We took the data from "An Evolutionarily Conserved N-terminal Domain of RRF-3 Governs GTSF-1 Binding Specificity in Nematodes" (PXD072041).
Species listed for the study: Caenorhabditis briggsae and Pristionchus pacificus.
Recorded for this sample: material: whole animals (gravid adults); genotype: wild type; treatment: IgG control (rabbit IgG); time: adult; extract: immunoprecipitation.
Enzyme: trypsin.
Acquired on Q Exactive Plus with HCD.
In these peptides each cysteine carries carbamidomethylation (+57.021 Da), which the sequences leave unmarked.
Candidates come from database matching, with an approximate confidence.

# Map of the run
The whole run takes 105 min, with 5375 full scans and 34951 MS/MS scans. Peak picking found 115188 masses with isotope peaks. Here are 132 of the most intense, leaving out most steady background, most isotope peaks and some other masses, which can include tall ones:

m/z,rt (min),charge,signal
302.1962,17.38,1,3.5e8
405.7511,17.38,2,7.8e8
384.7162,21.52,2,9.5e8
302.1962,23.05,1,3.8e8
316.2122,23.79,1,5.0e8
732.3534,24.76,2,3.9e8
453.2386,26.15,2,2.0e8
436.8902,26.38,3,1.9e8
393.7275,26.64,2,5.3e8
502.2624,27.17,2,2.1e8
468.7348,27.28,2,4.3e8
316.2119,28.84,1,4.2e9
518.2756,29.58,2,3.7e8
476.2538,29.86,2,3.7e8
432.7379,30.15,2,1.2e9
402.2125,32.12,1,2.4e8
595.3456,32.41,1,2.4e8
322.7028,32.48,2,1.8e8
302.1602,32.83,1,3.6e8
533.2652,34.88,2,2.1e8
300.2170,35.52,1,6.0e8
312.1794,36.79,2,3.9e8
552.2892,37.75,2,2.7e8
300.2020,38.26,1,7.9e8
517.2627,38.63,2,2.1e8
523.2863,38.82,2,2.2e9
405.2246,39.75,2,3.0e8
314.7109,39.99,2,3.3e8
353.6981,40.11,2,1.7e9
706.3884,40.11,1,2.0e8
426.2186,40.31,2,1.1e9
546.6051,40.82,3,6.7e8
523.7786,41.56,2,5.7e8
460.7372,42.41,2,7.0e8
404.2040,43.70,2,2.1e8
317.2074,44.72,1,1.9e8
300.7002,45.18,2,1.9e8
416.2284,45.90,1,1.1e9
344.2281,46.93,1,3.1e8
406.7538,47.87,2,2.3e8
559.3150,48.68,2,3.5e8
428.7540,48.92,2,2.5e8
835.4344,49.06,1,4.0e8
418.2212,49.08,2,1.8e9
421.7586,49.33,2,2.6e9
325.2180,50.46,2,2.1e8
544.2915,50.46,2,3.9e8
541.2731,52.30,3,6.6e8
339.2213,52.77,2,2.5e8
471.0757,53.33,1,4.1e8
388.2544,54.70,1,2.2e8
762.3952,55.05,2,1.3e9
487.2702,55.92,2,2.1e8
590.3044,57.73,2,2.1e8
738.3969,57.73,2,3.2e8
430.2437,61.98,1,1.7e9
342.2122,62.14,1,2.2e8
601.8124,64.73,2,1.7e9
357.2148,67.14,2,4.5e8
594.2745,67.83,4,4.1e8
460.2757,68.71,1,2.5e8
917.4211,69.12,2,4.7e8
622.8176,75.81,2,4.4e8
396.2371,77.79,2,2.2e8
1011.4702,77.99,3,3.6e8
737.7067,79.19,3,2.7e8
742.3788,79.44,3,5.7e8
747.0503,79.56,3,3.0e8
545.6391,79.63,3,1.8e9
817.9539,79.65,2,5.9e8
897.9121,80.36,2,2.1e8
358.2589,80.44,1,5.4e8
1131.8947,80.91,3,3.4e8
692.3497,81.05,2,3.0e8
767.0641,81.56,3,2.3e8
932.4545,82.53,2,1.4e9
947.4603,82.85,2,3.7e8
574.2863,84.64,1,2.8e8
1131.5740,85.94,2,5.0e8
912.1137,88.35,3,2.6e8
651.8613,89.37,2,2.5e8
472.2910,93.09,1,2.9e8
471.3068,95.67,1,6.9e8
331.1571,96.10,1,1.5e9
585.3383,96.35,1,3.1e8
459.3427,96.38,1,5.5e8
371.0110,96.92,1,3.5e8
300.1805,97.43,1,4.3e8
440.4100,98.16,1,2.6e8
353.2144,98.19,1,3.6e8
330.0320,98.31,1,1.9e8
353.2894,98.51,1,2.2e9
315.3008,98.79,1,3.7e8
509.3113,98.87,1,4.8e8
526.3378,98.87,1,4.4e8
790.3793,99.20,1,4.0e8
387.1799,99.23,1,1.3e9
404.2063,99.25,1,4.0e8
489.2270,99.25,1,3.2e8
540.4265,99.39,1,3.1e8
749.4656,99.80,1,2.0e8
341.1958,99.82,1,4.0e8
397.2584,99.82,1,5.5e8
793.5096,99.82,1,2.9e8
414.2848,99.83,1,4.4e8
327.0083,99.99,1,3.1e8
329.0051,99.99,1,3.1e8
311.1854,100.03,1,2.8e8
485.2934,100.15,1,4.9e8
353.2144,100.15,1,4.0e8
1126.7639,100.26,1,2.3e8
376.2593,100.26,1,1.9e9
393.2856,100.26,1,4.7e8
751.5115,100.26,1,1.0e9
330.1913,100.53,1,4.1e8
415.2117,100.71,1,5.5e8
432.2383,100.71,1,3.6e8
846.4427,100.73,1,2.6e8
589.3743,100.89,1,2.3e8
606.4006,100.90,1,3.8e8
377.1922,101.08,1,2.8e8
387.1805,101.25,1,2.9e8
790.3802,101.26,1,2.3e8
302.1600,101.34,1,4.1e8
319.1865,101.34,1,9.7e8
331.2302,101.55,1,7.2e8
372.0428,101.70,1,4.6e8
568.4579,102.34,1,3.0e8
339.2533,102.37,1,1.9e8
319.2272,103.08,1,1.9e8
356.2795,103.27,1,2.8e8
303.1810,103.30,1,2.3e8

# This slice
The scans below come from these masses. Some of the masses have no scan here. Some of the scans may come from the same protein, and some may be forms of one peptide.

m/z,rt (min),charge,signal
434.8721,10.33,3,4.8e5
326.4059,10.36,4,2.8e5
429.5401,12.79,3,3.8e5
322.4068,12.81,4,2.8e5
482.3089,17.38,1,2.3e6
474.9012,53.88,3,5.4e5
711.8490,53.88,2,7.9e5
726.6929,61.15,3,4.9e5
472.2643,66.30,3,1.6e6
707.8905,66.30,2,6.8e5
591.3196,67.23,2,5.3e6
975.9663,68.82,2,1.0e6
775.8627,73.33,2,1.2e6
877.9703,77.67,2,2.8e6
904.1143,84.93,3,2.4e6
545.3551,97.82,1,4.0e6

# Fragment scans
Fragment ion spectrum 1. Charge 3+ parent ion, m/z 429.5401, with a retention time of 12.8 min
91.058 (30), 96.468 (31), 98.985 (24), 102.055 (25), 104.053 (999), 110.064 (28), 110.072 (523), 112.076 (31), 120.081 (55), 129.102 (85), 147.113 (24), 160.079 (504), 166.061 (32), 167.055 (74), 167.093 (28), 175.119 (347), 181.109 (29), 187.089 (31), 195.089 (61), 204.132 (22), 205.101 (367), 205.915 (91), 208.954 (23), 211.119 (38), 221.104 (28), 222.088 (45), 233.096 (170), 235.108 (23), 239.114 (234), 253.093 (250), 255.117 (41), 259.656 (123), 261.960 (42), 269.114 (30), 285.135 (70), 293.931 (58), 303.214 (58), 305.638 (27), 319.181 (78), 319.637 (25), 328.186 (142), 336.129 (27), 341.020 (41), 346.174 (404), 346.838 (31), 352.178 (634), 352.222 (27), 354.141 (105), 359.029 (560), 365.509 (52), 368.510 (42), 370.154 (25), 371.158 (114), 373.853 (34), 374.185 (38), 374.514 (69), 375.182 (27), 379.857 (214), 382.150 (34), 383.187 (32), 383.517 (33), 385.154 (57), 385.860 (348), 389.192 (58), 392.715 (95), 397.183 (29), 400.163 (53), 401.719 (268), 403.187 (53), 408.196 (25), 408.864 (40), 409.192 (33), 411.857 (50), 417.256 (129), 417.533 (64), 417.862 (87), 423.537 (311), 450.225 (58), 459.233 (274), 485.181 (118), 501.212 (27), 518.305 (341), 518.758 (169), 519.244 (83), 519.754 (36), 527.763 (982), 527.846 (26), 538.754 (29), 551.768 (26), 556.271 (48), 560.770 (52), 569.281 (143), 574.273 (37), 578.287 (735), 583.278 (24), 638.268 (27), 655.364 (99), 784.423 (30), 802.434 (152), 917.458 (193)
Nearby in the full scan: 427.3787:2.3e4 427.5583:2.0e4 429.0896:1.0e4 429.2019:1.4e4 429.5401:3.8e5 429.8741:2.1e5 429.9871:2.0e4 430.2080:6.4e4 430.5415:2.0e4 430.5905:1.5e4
Peak assignments:
175.119	y1 +R
303.214	y2 +K
417.256	y3 +N
518.305	y4 +T
259.656	y4++
655.364	y5 +H
328.186	y5++
802.434	y6 +F
401.719	y6++
917.458	y7 +D
459.233	y7++
527.763	y8++ +H
352.178	y8+++
578.287	y9++ +T
385.860	y9+++
233.096	b2 +MT
370.154	b3 +H
485.181	b4 +D
385.154	b6++ +FH
319.181	y5-H2O++
784.423	y6-H2O
392.715	y6-H2O++
450.225	y7-H2O++
518.758	y8-H2O++
569.281	y9-H2O++
205.101	a2
423.537	precursor-H2O+++
211.119	int(TH-CO)
221.104	int(TH-H2O)
239.114	int(TH)
253.093	int(HD)
285.135	int(FH)
336.129	int(THD-H2O)
354.141	int(THD)
400.163	int(HDF)
501.212	int(THDF)
104.053	immonium M
110.072	immonium H
120.081	immonium F
Putative peptide: MTHDFHTNKR 99%
From: Small ribosomal subunit protein eS17 (WBGene00272845, A0A2A6BGS7, Pristionchus pacificus)

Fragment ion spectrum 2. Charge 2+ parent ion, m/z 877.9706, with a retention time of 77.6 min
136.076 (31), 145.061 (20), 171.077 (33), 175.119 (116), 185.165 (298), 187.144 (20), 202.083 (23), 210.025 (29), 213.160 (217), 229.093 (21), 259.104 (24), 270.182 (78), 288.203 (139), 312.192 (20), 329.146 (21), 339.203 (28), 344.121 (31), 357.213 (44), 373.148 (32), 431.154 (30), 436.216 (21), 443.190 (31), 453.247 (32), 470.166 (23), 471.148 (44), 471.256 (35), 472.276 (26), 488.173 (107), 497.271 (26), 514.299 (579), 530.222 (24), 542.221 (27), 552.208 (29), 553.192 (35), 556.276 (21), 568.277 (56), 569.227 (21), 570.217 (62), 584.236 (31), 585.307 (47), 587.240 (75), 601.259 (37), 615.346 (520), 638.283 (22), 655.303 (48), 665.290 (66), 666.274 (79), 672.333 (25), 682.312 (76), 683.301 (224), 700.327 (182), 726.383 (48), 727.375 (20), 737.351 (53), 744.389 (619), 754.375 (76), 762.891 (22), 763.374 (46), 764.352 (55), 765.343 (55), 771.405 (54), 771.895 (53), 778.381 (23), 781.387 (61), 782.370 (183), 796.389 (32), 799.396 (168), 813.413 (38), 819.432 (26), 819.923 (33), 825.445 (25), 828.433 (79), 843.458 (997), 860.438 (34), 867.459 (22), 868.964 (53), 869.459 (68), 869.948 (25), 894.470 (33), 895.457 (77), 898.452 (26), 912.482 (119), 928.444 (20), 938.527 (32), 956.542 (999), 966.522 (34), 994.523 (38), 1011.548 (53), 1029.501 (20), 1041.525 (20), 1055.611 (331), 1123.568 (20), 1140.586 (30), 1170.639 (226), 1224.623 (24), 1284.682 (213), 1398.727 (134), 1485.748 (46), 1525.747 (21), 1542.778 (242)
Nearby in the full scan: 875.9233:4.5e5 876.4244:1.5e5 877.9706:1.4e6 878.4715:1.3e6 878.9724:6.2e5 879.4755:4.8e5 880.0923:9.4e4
Peak assignments:
175.119	y1 +R
288.203	y2 +I
514.299	y4 +PE
615.346	y5 +T
744.389	y6 +E
843.458	y7 +V
956.542	y8 +I
1055.611	y9 +V
1170.639	y10 +D
1284.682	y11 +N
1398.727	y12 +N
1485.748	y13 +S
1542.778	y14 +G
771.895	y14++
828.433	y15++ +L
213.160	b2 +VL
270.182	b3 +G
357.213	b4 +S
471.256	b5 +N
700.327	b7 +ND
799.396	b8 +V
912.482	b9 +I
1011.548	b10 +V
1140.586	b11 +E
497.271	y4-NH3
726.383	y6-H2O
825.445	y7-H2O
938.527	y8-H2O
1525.747	y14-NH3
762.891	y14-H2O++
763.374	y14-NH3++
819.432	y15-H2O++
819.923	y15-NH3++
339.203	b4-H2O
453.247	b5-H2O
568.277	b6-NH3
682.312	b7-H2O
683.301	b7-NH3
781.387	b8-H2O
782.370	b8-NH3
894.470	b9-H2O
895.457	b9-NH3
994.523	b10-NH3
1123.568	b11-NH3
1224.623	b12-NH3
185.165	a2
672.333	a7
771.405	a8
868.964	precursor-H2O++
869.459	precursor-NH3++
145.061	int(GS)
202.083	int(SN)
229.093	int(NN)
259.104	int(GSN)
329.146	int(NDV)
344.121	int(NND)
373.148	int(GSNN)
431.154	int(SNND)
443.190	int(NNDV)
Putative peptide: VLGSNNDVIVETPEIR 99%
From: Fibronectin type-III domain-containing protein (WBGene00107389, A0A8R1UDF7, Pristionchus pacificus)

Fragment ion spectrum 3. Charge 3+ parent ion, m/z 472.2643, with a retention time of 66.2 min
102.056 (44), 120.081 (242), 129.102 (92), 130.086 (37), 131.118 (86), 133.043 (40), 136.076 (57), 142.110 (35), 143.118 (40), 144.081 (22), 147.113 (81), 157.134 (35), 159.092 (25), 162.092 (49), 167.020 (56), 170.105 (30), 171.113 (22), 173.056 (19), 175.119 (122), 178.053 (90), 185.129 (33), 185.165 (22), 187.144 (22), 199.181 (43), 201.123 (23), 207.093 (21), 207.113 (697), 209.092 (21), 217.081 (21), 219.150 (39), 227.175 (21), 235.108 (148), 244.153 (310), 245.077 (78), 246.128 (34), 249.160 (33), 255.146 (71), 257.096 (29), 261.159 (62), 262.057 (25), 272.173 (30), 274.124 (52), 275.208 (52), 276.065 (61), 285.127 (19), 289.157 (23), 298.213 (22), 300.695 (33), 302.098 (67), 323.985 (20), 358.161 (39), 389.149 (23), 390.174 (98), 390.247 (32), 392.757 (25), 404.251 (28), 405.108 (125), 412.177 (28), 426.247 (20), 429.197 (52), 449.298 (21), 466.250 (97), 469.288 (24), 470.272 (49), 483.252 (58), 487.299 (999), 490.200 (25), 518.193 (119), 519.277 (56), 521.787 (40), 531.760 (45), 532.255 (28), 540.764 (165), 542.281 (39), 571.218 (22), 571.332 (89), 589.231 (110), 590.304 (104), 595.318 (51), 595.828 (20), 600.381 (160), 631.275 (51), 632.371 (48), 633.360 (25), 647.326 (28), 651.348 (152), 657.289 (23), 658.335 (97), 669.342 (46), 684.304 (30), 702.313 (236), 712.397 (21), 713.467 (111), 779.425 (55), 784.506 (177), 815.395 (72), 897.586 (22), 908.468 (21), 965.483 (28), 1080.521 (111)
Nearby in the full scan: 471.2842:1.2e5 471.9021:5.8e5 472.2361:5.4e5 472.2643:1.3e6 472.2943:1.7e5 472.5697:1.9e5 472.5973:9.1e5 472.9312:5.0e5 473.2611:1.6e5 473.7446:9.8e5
Peak assignments:
175.119	y1 +R
390.247	y3 +SK
487.299	y4 +P
244.153	y4++
600.381	y5 +I
300.695	y5++
713.467	y6 +L
784.506	y7 +A
392.757	y7++
897.586	y8 +I
449.298	y8++
571.332	y10++ +DE
651.348	y11++ +C
274.124	b2 +IC
389.149	b3 +D
518.193	b4 +E
631.275	b5 +I
702.313	b6 +A
815.395	b7 +L
469.288	y4-H2O
470.272	y4-NH3
684.304	b6-H2O
246.128	a2
490.200	a4
157.134	int(IA-CO)
185.129	int(IA)
199.181	int(LI-CO)
217.081	int(DE-CO)
227.175	int(LI)
245.077	int(DE)
276.065	int(CD)
298.213	int(IAL)
358.161	int(DEI)
405.108	int(CDE)
429.197	int(DEIA)
102.056	immonium E
133.043	immonium C(cam)
Putative peptide: ICDEIALIPSKR 99%
From: Small ribosomal subunit protein eS17 (WBGene00272845, A0A2A6BGS7, Pristionchus pacificus)

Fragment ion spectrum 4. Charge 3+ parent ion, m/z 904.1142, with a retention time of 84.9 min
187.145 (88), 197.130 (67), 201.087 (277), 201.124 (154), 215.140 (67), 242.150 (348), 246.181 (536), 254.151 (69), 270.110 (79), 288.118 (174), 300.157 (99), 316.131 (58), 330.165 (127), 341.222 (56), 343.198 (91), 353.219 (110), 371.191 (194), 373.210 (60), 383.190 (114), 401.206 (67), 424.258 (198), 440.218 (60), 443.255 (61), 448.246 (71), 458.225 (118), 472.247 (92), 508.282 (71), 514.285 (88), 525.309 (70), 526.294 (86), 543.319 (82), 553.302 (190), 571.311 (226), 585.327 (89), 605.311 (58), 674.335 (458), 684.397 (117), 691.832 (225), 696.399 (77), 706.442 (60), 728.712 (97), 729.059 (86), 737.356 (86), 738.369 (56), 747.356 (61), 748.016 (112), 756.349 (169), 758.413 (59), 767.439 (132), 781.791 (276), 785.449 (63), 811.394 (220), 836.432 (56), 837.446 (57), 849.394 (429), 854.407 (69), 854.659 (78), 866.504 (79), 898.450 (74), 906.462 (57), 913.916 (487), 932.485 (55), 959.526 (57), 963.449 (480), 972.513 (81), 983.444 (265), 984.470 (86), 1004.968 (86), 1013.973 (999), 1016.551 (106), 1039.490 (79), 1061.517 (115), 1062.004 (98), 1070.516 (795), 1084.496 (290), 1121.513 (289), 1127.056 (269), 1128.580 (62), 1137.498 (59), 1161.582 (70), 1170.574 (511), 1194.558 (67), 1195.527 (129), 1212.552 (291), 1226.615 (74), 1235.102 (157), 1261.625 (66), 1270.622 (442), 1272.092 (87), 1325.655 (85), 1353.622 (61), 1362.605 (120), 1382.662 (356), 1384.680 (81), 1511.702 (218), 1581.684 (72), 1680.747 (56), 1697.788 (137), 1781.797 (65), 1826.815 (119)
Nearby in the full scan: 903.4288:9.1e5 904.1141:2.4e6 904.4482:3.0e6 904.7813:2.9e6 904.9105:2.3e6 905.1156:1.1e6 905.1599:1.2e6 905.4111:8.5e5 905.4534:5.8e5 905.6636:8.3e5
Peak assignments:
246.181	y2 +VK
448.246	y4 +SD
674.335	y6 +PE
811.394	y7 +H
983.444	y9 +GD
1084.496	y10 +T
1212.552	y11 +Q
1325.655	y12 +I
1382.662	y13 +G
691.832	y13++
1511.702	y14 +E
756.349	y14++
1697.788	y15 +W
849.394	y15++
1826.815	y16 +E
913.916	y16++
963.449	y17++ +V
1013.973	y18++ +T
1070.516	y19++ +L
1127.056	y20++ +L
1170.574	y21++ +S
1235.102	y22++ +E
1270.622	y23++ +A
242.150	b3 +AVA
371.191	b4 +E
458.225	b5 +S
571.311	b6 +L
684.397	b7 +L
785.449	b8 +T
343.198	y3-H2O
1194.558	y11-H2O
1195.527	y11-NH3
747.356	y14-H2O++
1680.747	y15-NH3
1004.968	y18-H2O++
1061.517	y19-H2O++
1062.004	y19-NH3++
1161.582	y21-H2O++
1261.625	y23-H2O++
440.218	b5-H2O
553.302	b6-H2O
767.439	b8-H2O
866.504	b9-H2O
543.319	a6
898.450	precursor-NH3+++
187.145	int(LT-CO)
197.130	int(LT-H2O)
201.087	int(AE)
201.124	int(SL)
215.140	int(LT)
270.110	int(AES-H2O)
288.118	int(AES)
300.157	int(VAE)
316.131	int(EW)
330.165	int(ESL)
401.206	int(AESL)
Putative peptide: AVAESLLTVEWEGIQTGDHPESDVK 99%
From: Fibronectin type-III domain-containing protein (WBGene00107389, A0A8R1UDF7, Pristionchus pacificus)

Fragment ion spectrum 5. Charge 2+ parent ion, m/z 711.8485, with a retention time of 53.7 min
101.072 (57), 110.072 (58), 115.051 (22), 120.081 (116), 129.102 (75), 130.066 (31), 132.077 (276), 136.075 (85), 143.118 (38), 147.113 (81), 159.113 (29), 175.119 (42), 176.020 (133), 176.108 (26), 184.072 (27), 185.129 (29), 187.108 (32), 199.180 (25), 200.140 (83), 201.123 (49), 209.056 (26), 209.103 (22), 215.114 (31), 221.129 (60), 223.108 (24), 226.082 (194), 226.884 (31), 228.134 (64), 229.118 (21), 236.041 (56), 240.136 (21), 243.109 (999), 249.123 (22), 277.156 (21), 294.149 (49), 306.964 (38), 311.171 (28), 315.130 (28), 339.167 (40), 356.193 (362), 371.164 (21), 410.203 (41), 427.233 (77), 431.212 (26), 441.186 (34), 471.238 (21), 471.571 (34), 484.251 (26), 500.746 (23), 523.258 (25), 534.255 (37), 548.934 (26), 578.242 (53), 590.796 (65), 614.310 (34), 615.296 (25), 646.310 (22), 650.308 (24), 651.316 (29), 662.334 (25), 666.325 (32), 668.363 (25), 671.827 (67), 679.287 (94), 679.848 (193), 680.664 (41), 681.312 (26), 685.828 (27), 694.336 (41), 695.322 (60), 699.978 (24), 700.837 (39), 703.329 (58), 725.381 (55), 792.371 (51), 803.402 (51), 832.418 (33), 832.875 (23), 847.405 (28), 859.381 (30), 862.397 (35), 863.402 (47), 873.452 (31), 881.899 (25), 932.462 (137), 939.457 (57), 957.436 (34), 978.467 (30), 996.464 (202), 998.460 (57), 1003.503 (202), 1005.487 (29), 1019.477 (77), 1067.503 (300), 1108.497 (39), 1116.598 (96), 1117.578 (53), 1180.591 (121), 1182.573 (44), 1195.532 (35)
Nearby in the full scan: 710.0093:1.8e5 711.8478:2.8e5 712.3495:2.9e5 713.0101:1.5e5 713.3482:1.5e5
Peak assignments:
147.113	y1 +K
294.149	y2 +M(ox)
441.186	y3 +M(ox)
578.242	y4 +H
679.287	y5 +T
792.371	y6 +I
996.464	y8 +GF
1067.503	y9 +A
534.255	y9++
1180.591	y10 +I
590.796	y10++
243.109	b2 +NQ
356.193	b3 +I
427.233	b4 +A
484.251	b5 +G
129.102	y1-H2O
615.296	y5-CH4SO
932.462	y8-CH4SO
1003.503	y9-CH4SO
646.310	y11-NH3++
226.082	b2-NH3
339.167	b3-NH3
410.203	b4-NH3
215.114	a2
679.848	precursor-CH4SO++
703.329	precursor-NH3++
185.129	int(IA)
101.072	immonium Q
110.072	immonium H
120.081	immonium F
Putative peptide: NQIAGFITHM(ox)M(ox)K 99%
From: Small ribosomal subunit protein eS17 (WBGene00272845, A0A2A6BGS7, Pristionchus pacificus)

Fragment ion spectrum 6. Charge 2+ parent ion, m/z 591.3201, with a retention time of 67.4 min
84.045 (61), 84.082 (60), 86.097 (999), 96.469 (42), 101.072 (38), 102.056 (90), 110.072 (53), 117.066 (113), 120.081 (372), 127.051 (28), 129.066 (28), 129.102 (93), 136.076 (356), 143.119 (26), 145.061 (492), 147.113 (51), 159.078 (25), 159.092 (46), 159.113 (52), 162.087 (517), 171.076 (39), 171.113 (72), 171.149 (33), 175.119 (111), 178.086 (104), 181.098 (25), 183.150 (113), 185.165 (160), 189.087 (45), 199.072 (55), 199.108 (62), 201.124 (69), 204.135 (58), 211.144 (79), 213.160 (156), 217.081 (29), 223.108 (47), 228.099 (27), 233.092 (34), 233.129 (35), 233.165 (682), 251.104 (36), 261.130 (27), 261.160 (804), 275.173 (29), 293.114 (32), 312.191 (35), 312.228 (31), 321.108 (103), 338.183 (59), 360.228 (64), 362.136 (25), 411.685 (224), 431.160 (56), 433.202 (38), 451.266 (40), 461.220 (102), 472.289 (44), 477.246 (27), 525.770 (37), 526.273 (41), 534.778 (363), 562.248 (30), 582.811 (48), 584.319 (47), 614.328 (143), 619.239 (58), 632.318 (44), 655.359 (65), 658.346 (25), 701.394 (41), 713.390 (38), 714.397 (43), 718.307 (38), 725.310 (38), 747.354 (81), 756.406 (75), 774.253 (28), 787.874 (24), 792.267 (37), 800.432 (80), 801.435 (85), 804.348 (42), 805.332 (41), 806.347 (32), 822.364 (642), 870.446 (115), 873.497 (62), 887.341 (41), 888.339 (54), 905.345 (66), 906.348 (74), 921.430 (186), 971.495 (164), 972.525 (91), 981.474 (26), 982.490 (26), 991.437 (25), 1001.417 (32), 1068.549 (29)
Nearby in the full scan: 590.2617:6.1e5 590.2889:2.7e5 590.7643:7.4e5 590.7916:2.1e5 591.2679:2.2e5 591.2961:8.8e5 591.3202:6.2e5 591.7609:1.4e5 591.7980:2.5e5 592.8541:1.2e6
Peak assignments:
175.119	y1 +R
584.319	y4 +YFV
655.359	y5 +A
756.406	y6 +T
870.446	y7 +N
971.495	y8 +T
1068.549	y9 +P
534.778	y9++
211.144	b2 +LP
312.191	b3 +T
477.246	y8-H2O++
525.770	y9-H2O++
183.150	a2
582.811	precursor-NH3++
86.097	immonium L/I
120.081	immonium F
136.076	immonium Y
526.273	y9-H2O++ M+1
Putative peptide: LPTNTAYFVR 99%
From: Fibronectin type-III domain-containing protein (WBGene00107389, A0A8R1UDF7, Pristionchus pacificus)

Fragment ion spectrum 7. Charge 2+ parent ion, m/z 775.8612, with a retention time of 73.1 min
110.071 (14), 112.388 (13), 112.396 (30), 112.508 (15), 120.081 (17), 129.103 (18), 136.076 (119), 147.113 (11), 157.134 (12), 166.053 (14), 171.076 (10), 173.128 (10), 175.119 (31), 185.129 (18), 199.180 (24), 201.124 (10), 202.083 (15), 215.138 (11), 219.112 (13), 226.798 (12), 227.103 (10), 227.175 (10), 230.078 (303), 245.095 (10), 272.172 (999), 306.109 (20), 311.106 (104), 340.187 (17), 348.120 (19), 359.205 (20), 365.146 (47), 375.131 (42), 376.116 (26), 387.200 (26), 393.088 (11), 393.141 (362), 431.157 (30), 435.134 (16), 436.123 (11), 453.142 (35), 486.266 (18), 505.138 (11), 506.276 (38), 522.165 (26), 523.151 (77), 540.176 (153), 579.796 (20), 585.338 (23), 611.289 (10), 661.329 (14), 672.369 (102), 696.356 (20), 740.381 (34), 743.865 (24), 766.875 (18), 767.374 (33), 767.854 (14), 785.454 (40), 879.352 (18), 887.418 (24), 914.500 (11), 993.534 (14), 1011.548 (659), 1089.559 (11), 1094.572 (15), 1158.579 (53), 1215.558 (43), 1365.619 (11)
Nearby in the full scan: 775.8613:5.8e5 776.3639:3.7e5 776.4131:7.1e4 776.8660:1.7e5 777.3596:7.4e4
Peak assignments:
175.119	y1 +R
272.172	y2 +P
387.200	y3 +D
486.266	y4 +V
585.338	y5 +V
672.369	y6 +S
785.454	y7 +I
914.500	y8 +E
1011.548	y9 +P
506.276	y9++
1158.579	y10 +M(ox)
579.796	y10++
661.329	y11++ +Y
230.078	b2 +DN
393.141	b3 +Y
540.176	b4 +M(ox)
879.352	b7 +PEI
993.534	y9-H2O
375.131	b3-H2O
376.116	b3-NH3
522.165	b4-H2O
523.151	b4-NH3
1215.558	b11-CH4SO
202.083	a2
365.146	a3
743.865	precursor-CH4SO++
173.128	int(IS-CO)
201.124	int(IS)
227.103	int(PE)
245.095	int(M(ox)P)
311.106	int(YM(ox))
340.187	int(PEI)
136.076	immonium Y
Putative peptide: DNYM(ox)PEISVVDPR 99%
From: Small ribosomal subunit protein eS17 (WBGene00272845, A0A2A6BGS7, Pristionchus pacificus)

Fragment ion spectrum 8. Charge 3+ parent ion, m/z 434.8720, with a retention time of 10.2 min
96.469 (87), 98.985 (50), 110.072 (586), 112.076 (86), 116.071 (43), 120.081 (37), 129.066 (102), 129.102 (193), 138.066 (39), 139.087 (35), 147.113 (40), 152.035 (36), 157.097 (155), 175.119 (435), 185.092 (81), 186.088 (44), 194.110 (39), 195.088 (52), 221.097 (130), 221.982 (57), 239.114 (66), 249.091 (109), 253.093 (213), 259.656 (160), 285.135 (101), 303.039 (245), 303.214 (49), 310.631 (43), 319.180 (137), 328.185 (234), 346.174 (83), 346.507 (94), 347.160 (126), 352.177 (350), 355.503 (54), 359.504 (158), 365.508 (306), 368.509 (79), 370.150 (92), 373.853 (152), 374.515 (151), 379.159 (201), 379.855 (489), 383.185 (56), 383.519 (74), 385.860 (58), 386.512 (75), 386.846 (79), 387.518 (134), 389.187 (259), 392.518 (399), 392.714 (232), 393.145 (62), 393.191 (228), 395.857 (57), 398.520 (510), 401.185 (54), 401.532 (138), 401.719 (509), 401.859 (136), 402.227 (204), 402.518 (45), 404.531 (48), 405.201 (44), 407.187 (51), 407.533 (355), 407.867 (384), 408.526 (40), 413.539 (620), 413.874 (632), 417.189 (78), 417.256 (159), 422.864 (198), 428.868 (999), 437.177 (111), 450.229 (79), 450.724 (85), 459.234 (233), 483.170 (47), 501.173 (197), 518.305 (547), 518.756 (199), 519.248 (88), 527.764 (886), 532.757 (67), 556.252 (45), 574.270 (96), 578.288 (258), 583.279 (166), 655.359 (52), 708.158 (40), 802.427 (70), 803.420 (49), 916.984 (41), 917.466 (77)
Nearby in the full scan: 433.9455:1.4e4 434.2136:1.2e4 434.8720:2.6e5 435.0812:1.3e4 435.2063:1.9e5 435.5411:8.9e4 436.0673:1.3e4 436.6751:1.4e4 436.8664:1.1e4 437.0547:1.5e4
Compared with scan 1, the neutral mass is about 16.00 Da heavier. Shared peaks include scan 1's y6, y6++, y7, y7++, y8++, y8+++, y9++ and y9+++. Shifted by that mass: scan 1's b2 to 249.091, b4 to 501.173.
Peak assignments:
175.119	y1 +R
303.214	y2 +K
417.256	y3 +N
518.305	y4 +T
259.656	y4++
655.359	y5 +H
328.185	y5++
802.427	y6 +F
401.719	y6++
917.466	y7 +D
459.234	y7++
527.764	y8++ +H
352.177	y8+++
578.288	y9++ +T
385.860	y9+++
249.091	b2 +M(ox)T
501.173	b4 +HD
319.180	y5-H2O++
392.714	y6-H2O++
450.229	y7-H2O++
450.724	y7-NH3++
518.756	y8-H2O++
519.248	y8-NH3++
185.092	b2-CH4SO
437.177	b4-CH4SO
483.170	b4-H2O
221.097	a2
413.539	precursor-CH4SO+++
428.868	precursor-H2O+++
239.114	int(TH)
253.093	int(HD)
285.135	int(FH)
110.072	immonium H
120.081	immonium F
413.874	precursor-CH4SO+++ M+1
Putative peptide: M(ox)THDFHTNKR 99%
From: Small ribosomal subunit protein eS17 (WBGene00272845, A0A2A6BGS7, Pristionchus pacificus)

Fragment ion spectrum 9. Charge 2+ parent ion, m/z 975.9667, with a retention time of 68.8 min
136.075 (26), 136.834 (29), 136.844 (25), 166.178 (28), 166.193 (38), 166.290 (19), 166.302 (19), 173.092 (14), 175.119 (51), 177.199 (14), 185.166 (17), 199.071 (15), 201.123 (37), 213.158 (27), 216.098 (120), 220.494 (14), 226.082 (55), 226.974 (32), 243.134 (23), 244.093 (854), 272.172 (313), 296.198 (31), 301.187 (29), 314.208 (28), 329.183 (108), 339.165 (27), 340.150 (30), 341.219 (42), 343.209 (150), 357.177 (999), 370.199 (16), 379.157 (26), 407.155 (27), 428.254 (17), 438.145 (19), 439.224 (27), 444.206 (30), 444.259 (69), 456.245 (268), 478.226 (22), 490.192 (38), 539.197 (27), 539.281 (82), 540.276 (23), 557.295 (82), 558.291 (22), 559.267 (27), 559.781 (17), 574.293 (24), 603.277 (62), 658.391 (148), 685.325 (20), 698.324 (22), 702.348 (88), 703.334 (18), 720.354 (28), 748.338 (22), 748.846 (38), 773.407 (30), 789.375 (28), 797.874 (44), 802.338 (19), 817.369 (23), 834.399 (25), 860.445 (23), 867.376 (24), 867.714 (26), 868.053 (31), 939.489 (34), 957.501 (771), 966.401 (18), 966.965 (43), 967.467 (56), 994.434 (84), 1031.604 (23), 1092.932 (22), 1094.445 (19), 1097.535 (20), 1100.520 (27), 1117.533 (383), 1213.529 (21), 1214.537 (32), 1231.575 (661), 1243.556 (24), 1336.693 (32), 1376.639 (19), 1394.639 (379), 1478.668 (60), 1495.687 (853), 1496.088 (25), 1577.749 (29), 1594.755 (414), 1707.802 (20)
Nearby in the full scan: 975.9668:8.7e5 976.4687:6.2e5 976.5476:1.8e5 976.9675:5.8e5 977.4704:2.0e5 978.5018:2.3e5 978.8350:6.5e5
Peak assignments:
175.119	y1 +R
272.172	y2 +P
343.209	y3 +A
444.259	y4 +T
658.391	y6 +TL
860.445	y8 +SD
957.501	y9 +P
1117.533	y10 +C
559.267	y10++
1231.575	y11 +N
1394.639	y12 +Y
1495.687	y13 +T
1594.755	y14 +V
797.874	y14++
244.093	b2 +NE
357.177	b3 +I
456.245	b4 +V
557.295	b5 +T
720.354	b6 +Y
834.399	b7 +N
994.434	b8 +C
939.489	y9-H2O
1214.537	y11-NH3
1376.639	y12-H2O
1478.668	y13-NH3
789.375	y14-NH3++
226.082	b2-H2O
339.165	b3-H2O
340.150	b3-NH3
439.224	b4-NH3
539.281	b5-H2O
702.348	b6-H2O
703.334	b6-NH3
817.369	b7-NH3
216.098	a2
329.183	a3
428.254	a4
966.965	precursor-H2O++
173.092	int(TA)
185.166	int(IV-CO)
201.123	int(VT)
213.158	int(IV)
243.134	int(EI)
296.198	int(IVT-H2O)
314.208	int(IVT)
438.145	int(YNC)
136.075	immonium Y
967.467	precursor-H2O++ M+1
Putative peptide: NEIVTYNCPSDTLTAPR 99%
From: Fibronectin type-III domain-containing protein (WBGene00107389, A0A8R1UDF7, Pristionchus pacificus)

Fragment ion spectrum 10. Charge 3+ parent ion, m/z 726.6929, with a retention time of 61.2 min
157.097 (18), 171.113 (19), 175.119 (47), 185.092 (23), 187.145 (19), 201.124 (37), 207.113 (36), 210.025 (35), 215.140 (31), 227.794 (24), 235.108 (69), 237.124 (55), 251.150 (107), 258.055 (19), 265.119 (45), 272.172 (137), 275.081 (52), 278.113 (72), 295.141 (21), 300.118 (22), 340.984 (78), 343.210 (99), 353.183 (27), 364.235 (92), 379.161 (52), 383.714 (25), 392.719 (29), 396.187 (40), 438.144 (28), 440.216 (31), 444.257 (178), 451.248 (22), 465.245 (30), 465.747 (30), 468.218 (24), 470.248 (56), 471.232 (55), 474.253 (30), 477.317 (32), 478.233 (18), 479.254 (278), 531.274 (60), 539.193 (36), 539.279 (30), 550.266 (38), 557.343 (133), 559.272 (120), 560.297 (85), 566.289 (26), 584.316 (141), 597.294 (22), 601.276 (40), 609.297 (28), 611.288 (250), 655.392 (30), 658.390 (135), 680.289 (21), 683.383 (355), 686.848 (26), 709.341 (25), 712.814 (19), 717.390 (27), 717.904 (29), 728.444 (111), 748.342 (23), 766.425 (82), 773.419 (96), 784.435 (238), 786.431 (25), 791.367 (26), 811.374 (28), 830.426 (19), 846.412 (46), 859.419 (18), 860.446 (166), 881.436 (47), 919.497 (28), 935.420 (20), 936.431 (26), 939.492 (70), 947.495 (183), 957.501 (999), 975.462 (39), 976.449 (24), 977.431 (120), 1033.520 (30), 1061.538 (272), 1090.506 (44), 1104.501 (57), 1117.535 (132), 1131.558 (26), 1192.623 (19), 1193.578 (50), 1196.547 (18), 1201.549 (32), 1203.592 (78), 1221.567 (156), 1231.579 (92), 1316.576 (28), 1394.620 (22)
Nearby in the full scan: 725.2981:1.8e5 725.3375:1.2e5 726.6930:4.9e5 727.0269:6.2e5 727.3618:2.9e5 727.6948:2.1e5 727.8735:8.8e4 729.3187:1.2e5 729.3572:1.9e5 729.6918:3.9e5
Against scan 9, this peptide measures about 227.14 Da heavier. Recurring here: that scan's y3, y4, y6, y8, y9, y10, y10++ and y11. Moved by the same mass: that scan's b2 to 471.232 (b4 here), b3 to 584.316 (b5 here), b4 to 683.383 (b6 here), b5 to 784.435 (b7 here), b6 to 947.495 (b8 here).
Peak assignments:
175.119	y1 +R
272.172	y2 +P
343.210	y3 +A
444.257	y4 +T
557.343	y5 +L
658.390	y6 +T
773.419	y7 +D
860.446	y8 +S
957.501	y9 +P
479.254	y9++
1117.535	y10 +C
559.272	y10++
1231.579	y11 +N
748.342	y13++ +TY
471.232	b4
584.316	b5 +I
683.383	b6 +V
784.435	b7 +T
392.719	b7++
947.495	b8 +Y
474.253	b8++
1061.538	b9 +N
531.274	b9++
1221.567	b10 +C
611.288	b10++
811.374	b14++
939.492	y9-H2O
470.248	y9-H2O++
550.266	y10-H2O++
766.425	b7-H2O
383.714	b7-H2O++
465.245	b8-H2O++
655.392	a6
919.497	a8
1193.578	a10
157.097	int(PS-CO)
185.092	int(PS)
187.145	int(TL-CO)
201.124	int(VT)
215.140	int(TL)
237.124	int(TY-CO)
265.119	int(TY)
275.081	int(NC)
278.113	int(YN)
300.118	int(PSD)
379.161	int(TYN)
438.144	int(YNC)
478.233	int(VTYN)
539.193	int(TYNC)
465.747	b8-H2O++ M+1
Putative peptide: ARNEIVTYNCPSDTLTAPR 99%
From: Fibronectin type-III domain-containing protein (WBGene00107389, A0A8R1UDF7, Pristionchus pacificus)

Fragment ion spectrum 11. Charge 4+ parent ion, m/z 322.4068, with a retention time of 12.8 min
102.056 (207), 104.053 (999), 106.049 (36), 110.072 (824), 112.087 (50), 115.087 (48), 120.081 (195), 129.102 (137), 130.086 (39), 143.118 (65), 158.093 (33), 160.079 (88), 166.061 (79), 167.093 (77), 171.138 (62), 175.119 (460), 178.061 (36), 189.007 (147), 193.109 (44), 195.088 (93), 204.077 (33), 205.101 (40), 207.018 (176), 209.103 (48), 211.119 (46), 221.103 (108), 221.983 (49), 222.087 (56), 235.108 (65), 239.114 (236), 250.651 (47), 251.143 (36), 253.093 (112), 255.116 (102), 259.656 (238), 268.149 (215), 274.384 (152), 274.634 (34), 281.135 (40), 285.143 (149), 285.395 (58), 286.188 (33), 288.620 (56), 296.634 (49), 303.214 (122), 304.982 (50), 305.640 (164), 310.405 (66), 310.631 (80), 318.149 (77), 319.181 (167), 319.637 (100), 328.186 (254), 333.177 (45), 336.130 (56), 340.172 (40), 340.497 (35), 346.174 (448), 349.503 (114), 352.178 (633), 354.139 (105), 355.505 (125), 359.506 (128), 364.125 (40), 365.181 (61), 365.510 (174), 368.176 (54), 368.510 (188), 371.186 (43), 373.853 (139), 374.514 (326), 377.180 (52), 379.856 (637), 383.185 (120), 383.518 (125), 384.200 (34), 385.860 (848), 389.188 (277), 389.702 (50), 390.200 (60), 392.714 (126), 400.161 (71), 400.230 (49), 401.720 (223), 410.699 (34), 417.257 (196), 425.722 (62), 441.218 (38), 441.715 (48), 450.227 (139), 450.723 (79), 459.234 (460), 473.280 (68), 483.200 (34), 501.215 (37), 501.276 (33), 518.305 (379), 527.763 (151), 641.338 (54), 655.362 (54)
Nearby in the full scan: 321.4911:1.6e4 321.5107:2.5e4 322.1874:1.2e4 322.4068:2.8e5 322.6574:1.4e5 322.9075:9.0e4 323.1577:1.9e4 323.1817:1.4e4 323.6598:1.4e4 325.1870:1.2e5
The same neutral mass as scan 1, at another charge and at about the same time. Shared peaks include scan 1's y4++, y5, y5++, y6++, y7++, y8++, y8+++ and y9+++.
Peak assignments:
175.119	y1 +R
303.214	y2 +K
417.257	y3 +N
518.305	y4 +T
259.656	y4++
655.362	y5 +H
328.186	y5++
401.720	y6++ +F
268.149	y6+++
459.234	y7++ +D
527.763	y8++ +H
352.178	y8+++
385.860	y9+++ +T
158.093	y1-NH3
286.188	y2-NH3
400.230	y3-NH3
501.276	y4-NH3
250.651	y4-H2O++
251.143	y4-NH3++
319.181	y5-H2O++
392.714	y6-H2O++
450.227	y7-H2O++
450.723	y7-NH3++
205.101	a2
318.149	precursor-NH3++++
211.119	int(TH-CO)
221.103	int(TH-H2O)
239.114	int(TH)
253.093	int(HD)
336.130	int(THD-H2O)
354.139	int(THD)
400.161	int(HDF)
104.053	immonium M
110.072	immonium H
112.087	immonium R-NH3
120.081	immonium F
Putative peptide: MTHDFHTNKR 99%
From: Small ribosomal subunit protein eS17 (WBGene00272845, A0A2A6BGS7, Pristionchus pacificus)

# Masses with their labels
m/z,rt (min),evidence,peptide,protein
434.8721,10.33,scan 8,M(ox)THDFHTNKR,Small ribosomal subunit protein eS17 (A0A2A6BGS7)
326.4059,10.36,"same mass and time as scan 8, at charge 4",M(ox)THDFHTNKR,Small ribosomal subunit protein eS17 (A0A2A6BGS7)
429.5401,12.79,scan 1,MTHDFHTNKR,Small ribosomal subunit protein eS17 (A0A2A6BGS7)
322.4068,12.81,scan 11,MTHDFHTNKR,Small ribosomal subunit protein eS17 (A0A2A6BGS7)
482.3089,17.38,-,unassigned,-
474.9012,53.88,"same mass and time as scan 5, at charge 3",NQIAGFITHM(ox)M(ox)K,Small ribosomal subunit protein eS17 (A0A2A6BGS7)
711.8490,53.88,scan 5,NQIAGFITHM(ox)M(ox)K,Small ribosomal subunit protein eS17 (A0A2A6BGS7)
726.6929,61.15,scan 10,ARNEIVTYNCPSDTLTAPR,Fibronectin type-III domain-containing protein (A0A8R1UDF7)
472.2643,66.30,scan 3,ICDEIALIPSKR,Small ribosomal subunit protein eS17 (A0A2A6BGS7)
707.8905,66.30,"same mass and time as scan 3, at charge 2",ICDEIALIPSKR,Small ribosomal subunit protein eS17 (A0A2A6BGS7)
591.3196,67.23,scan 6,LPTNTAYFVR,Fibronectin type-III domain-containing protein (A0A8R1UDF7)
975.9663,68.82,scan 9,NEIVTYNCPSDTLTAPR,Fibronectin type-III domain-containing protein (A0A8R1UDF7)
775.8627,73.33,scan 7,DNYM(ox)PEISVVDPR,Small ribosomal subunit protein eS17 (A0A2A6BGS7)
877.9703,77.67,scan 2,VLGSNNDVIVETPEIR,Fibronectin type-III domain-containing protein (A0A8R1UDF7)
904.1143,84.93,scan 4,AVAESLLTVEWEGIQTGDHPESDVK,Fibronectin type-III domain-containing protein (A0A8R1UDF7)
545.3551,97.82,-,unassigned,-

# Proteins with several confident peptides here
- Scans 1, 3, 5, 7, 8 and 11: 4 peptides of Small ribosomal subunit protein eS17 (WBGene00272845, A0A2A6BGS7, Pristionchus pacificus). These scans cover residues 24-45, 48-59 and 82-94 of its 131 residues.
- Scans 2, 4, 6, 9 and 10: 5 peptides of Fibronectin type-III domain-containing protein (WBGene00107389, A0A8R1UDF7, Pristionchus pacificus). These scans cover residues 36-60, 97-106 and 109-143 of its 4352 residues.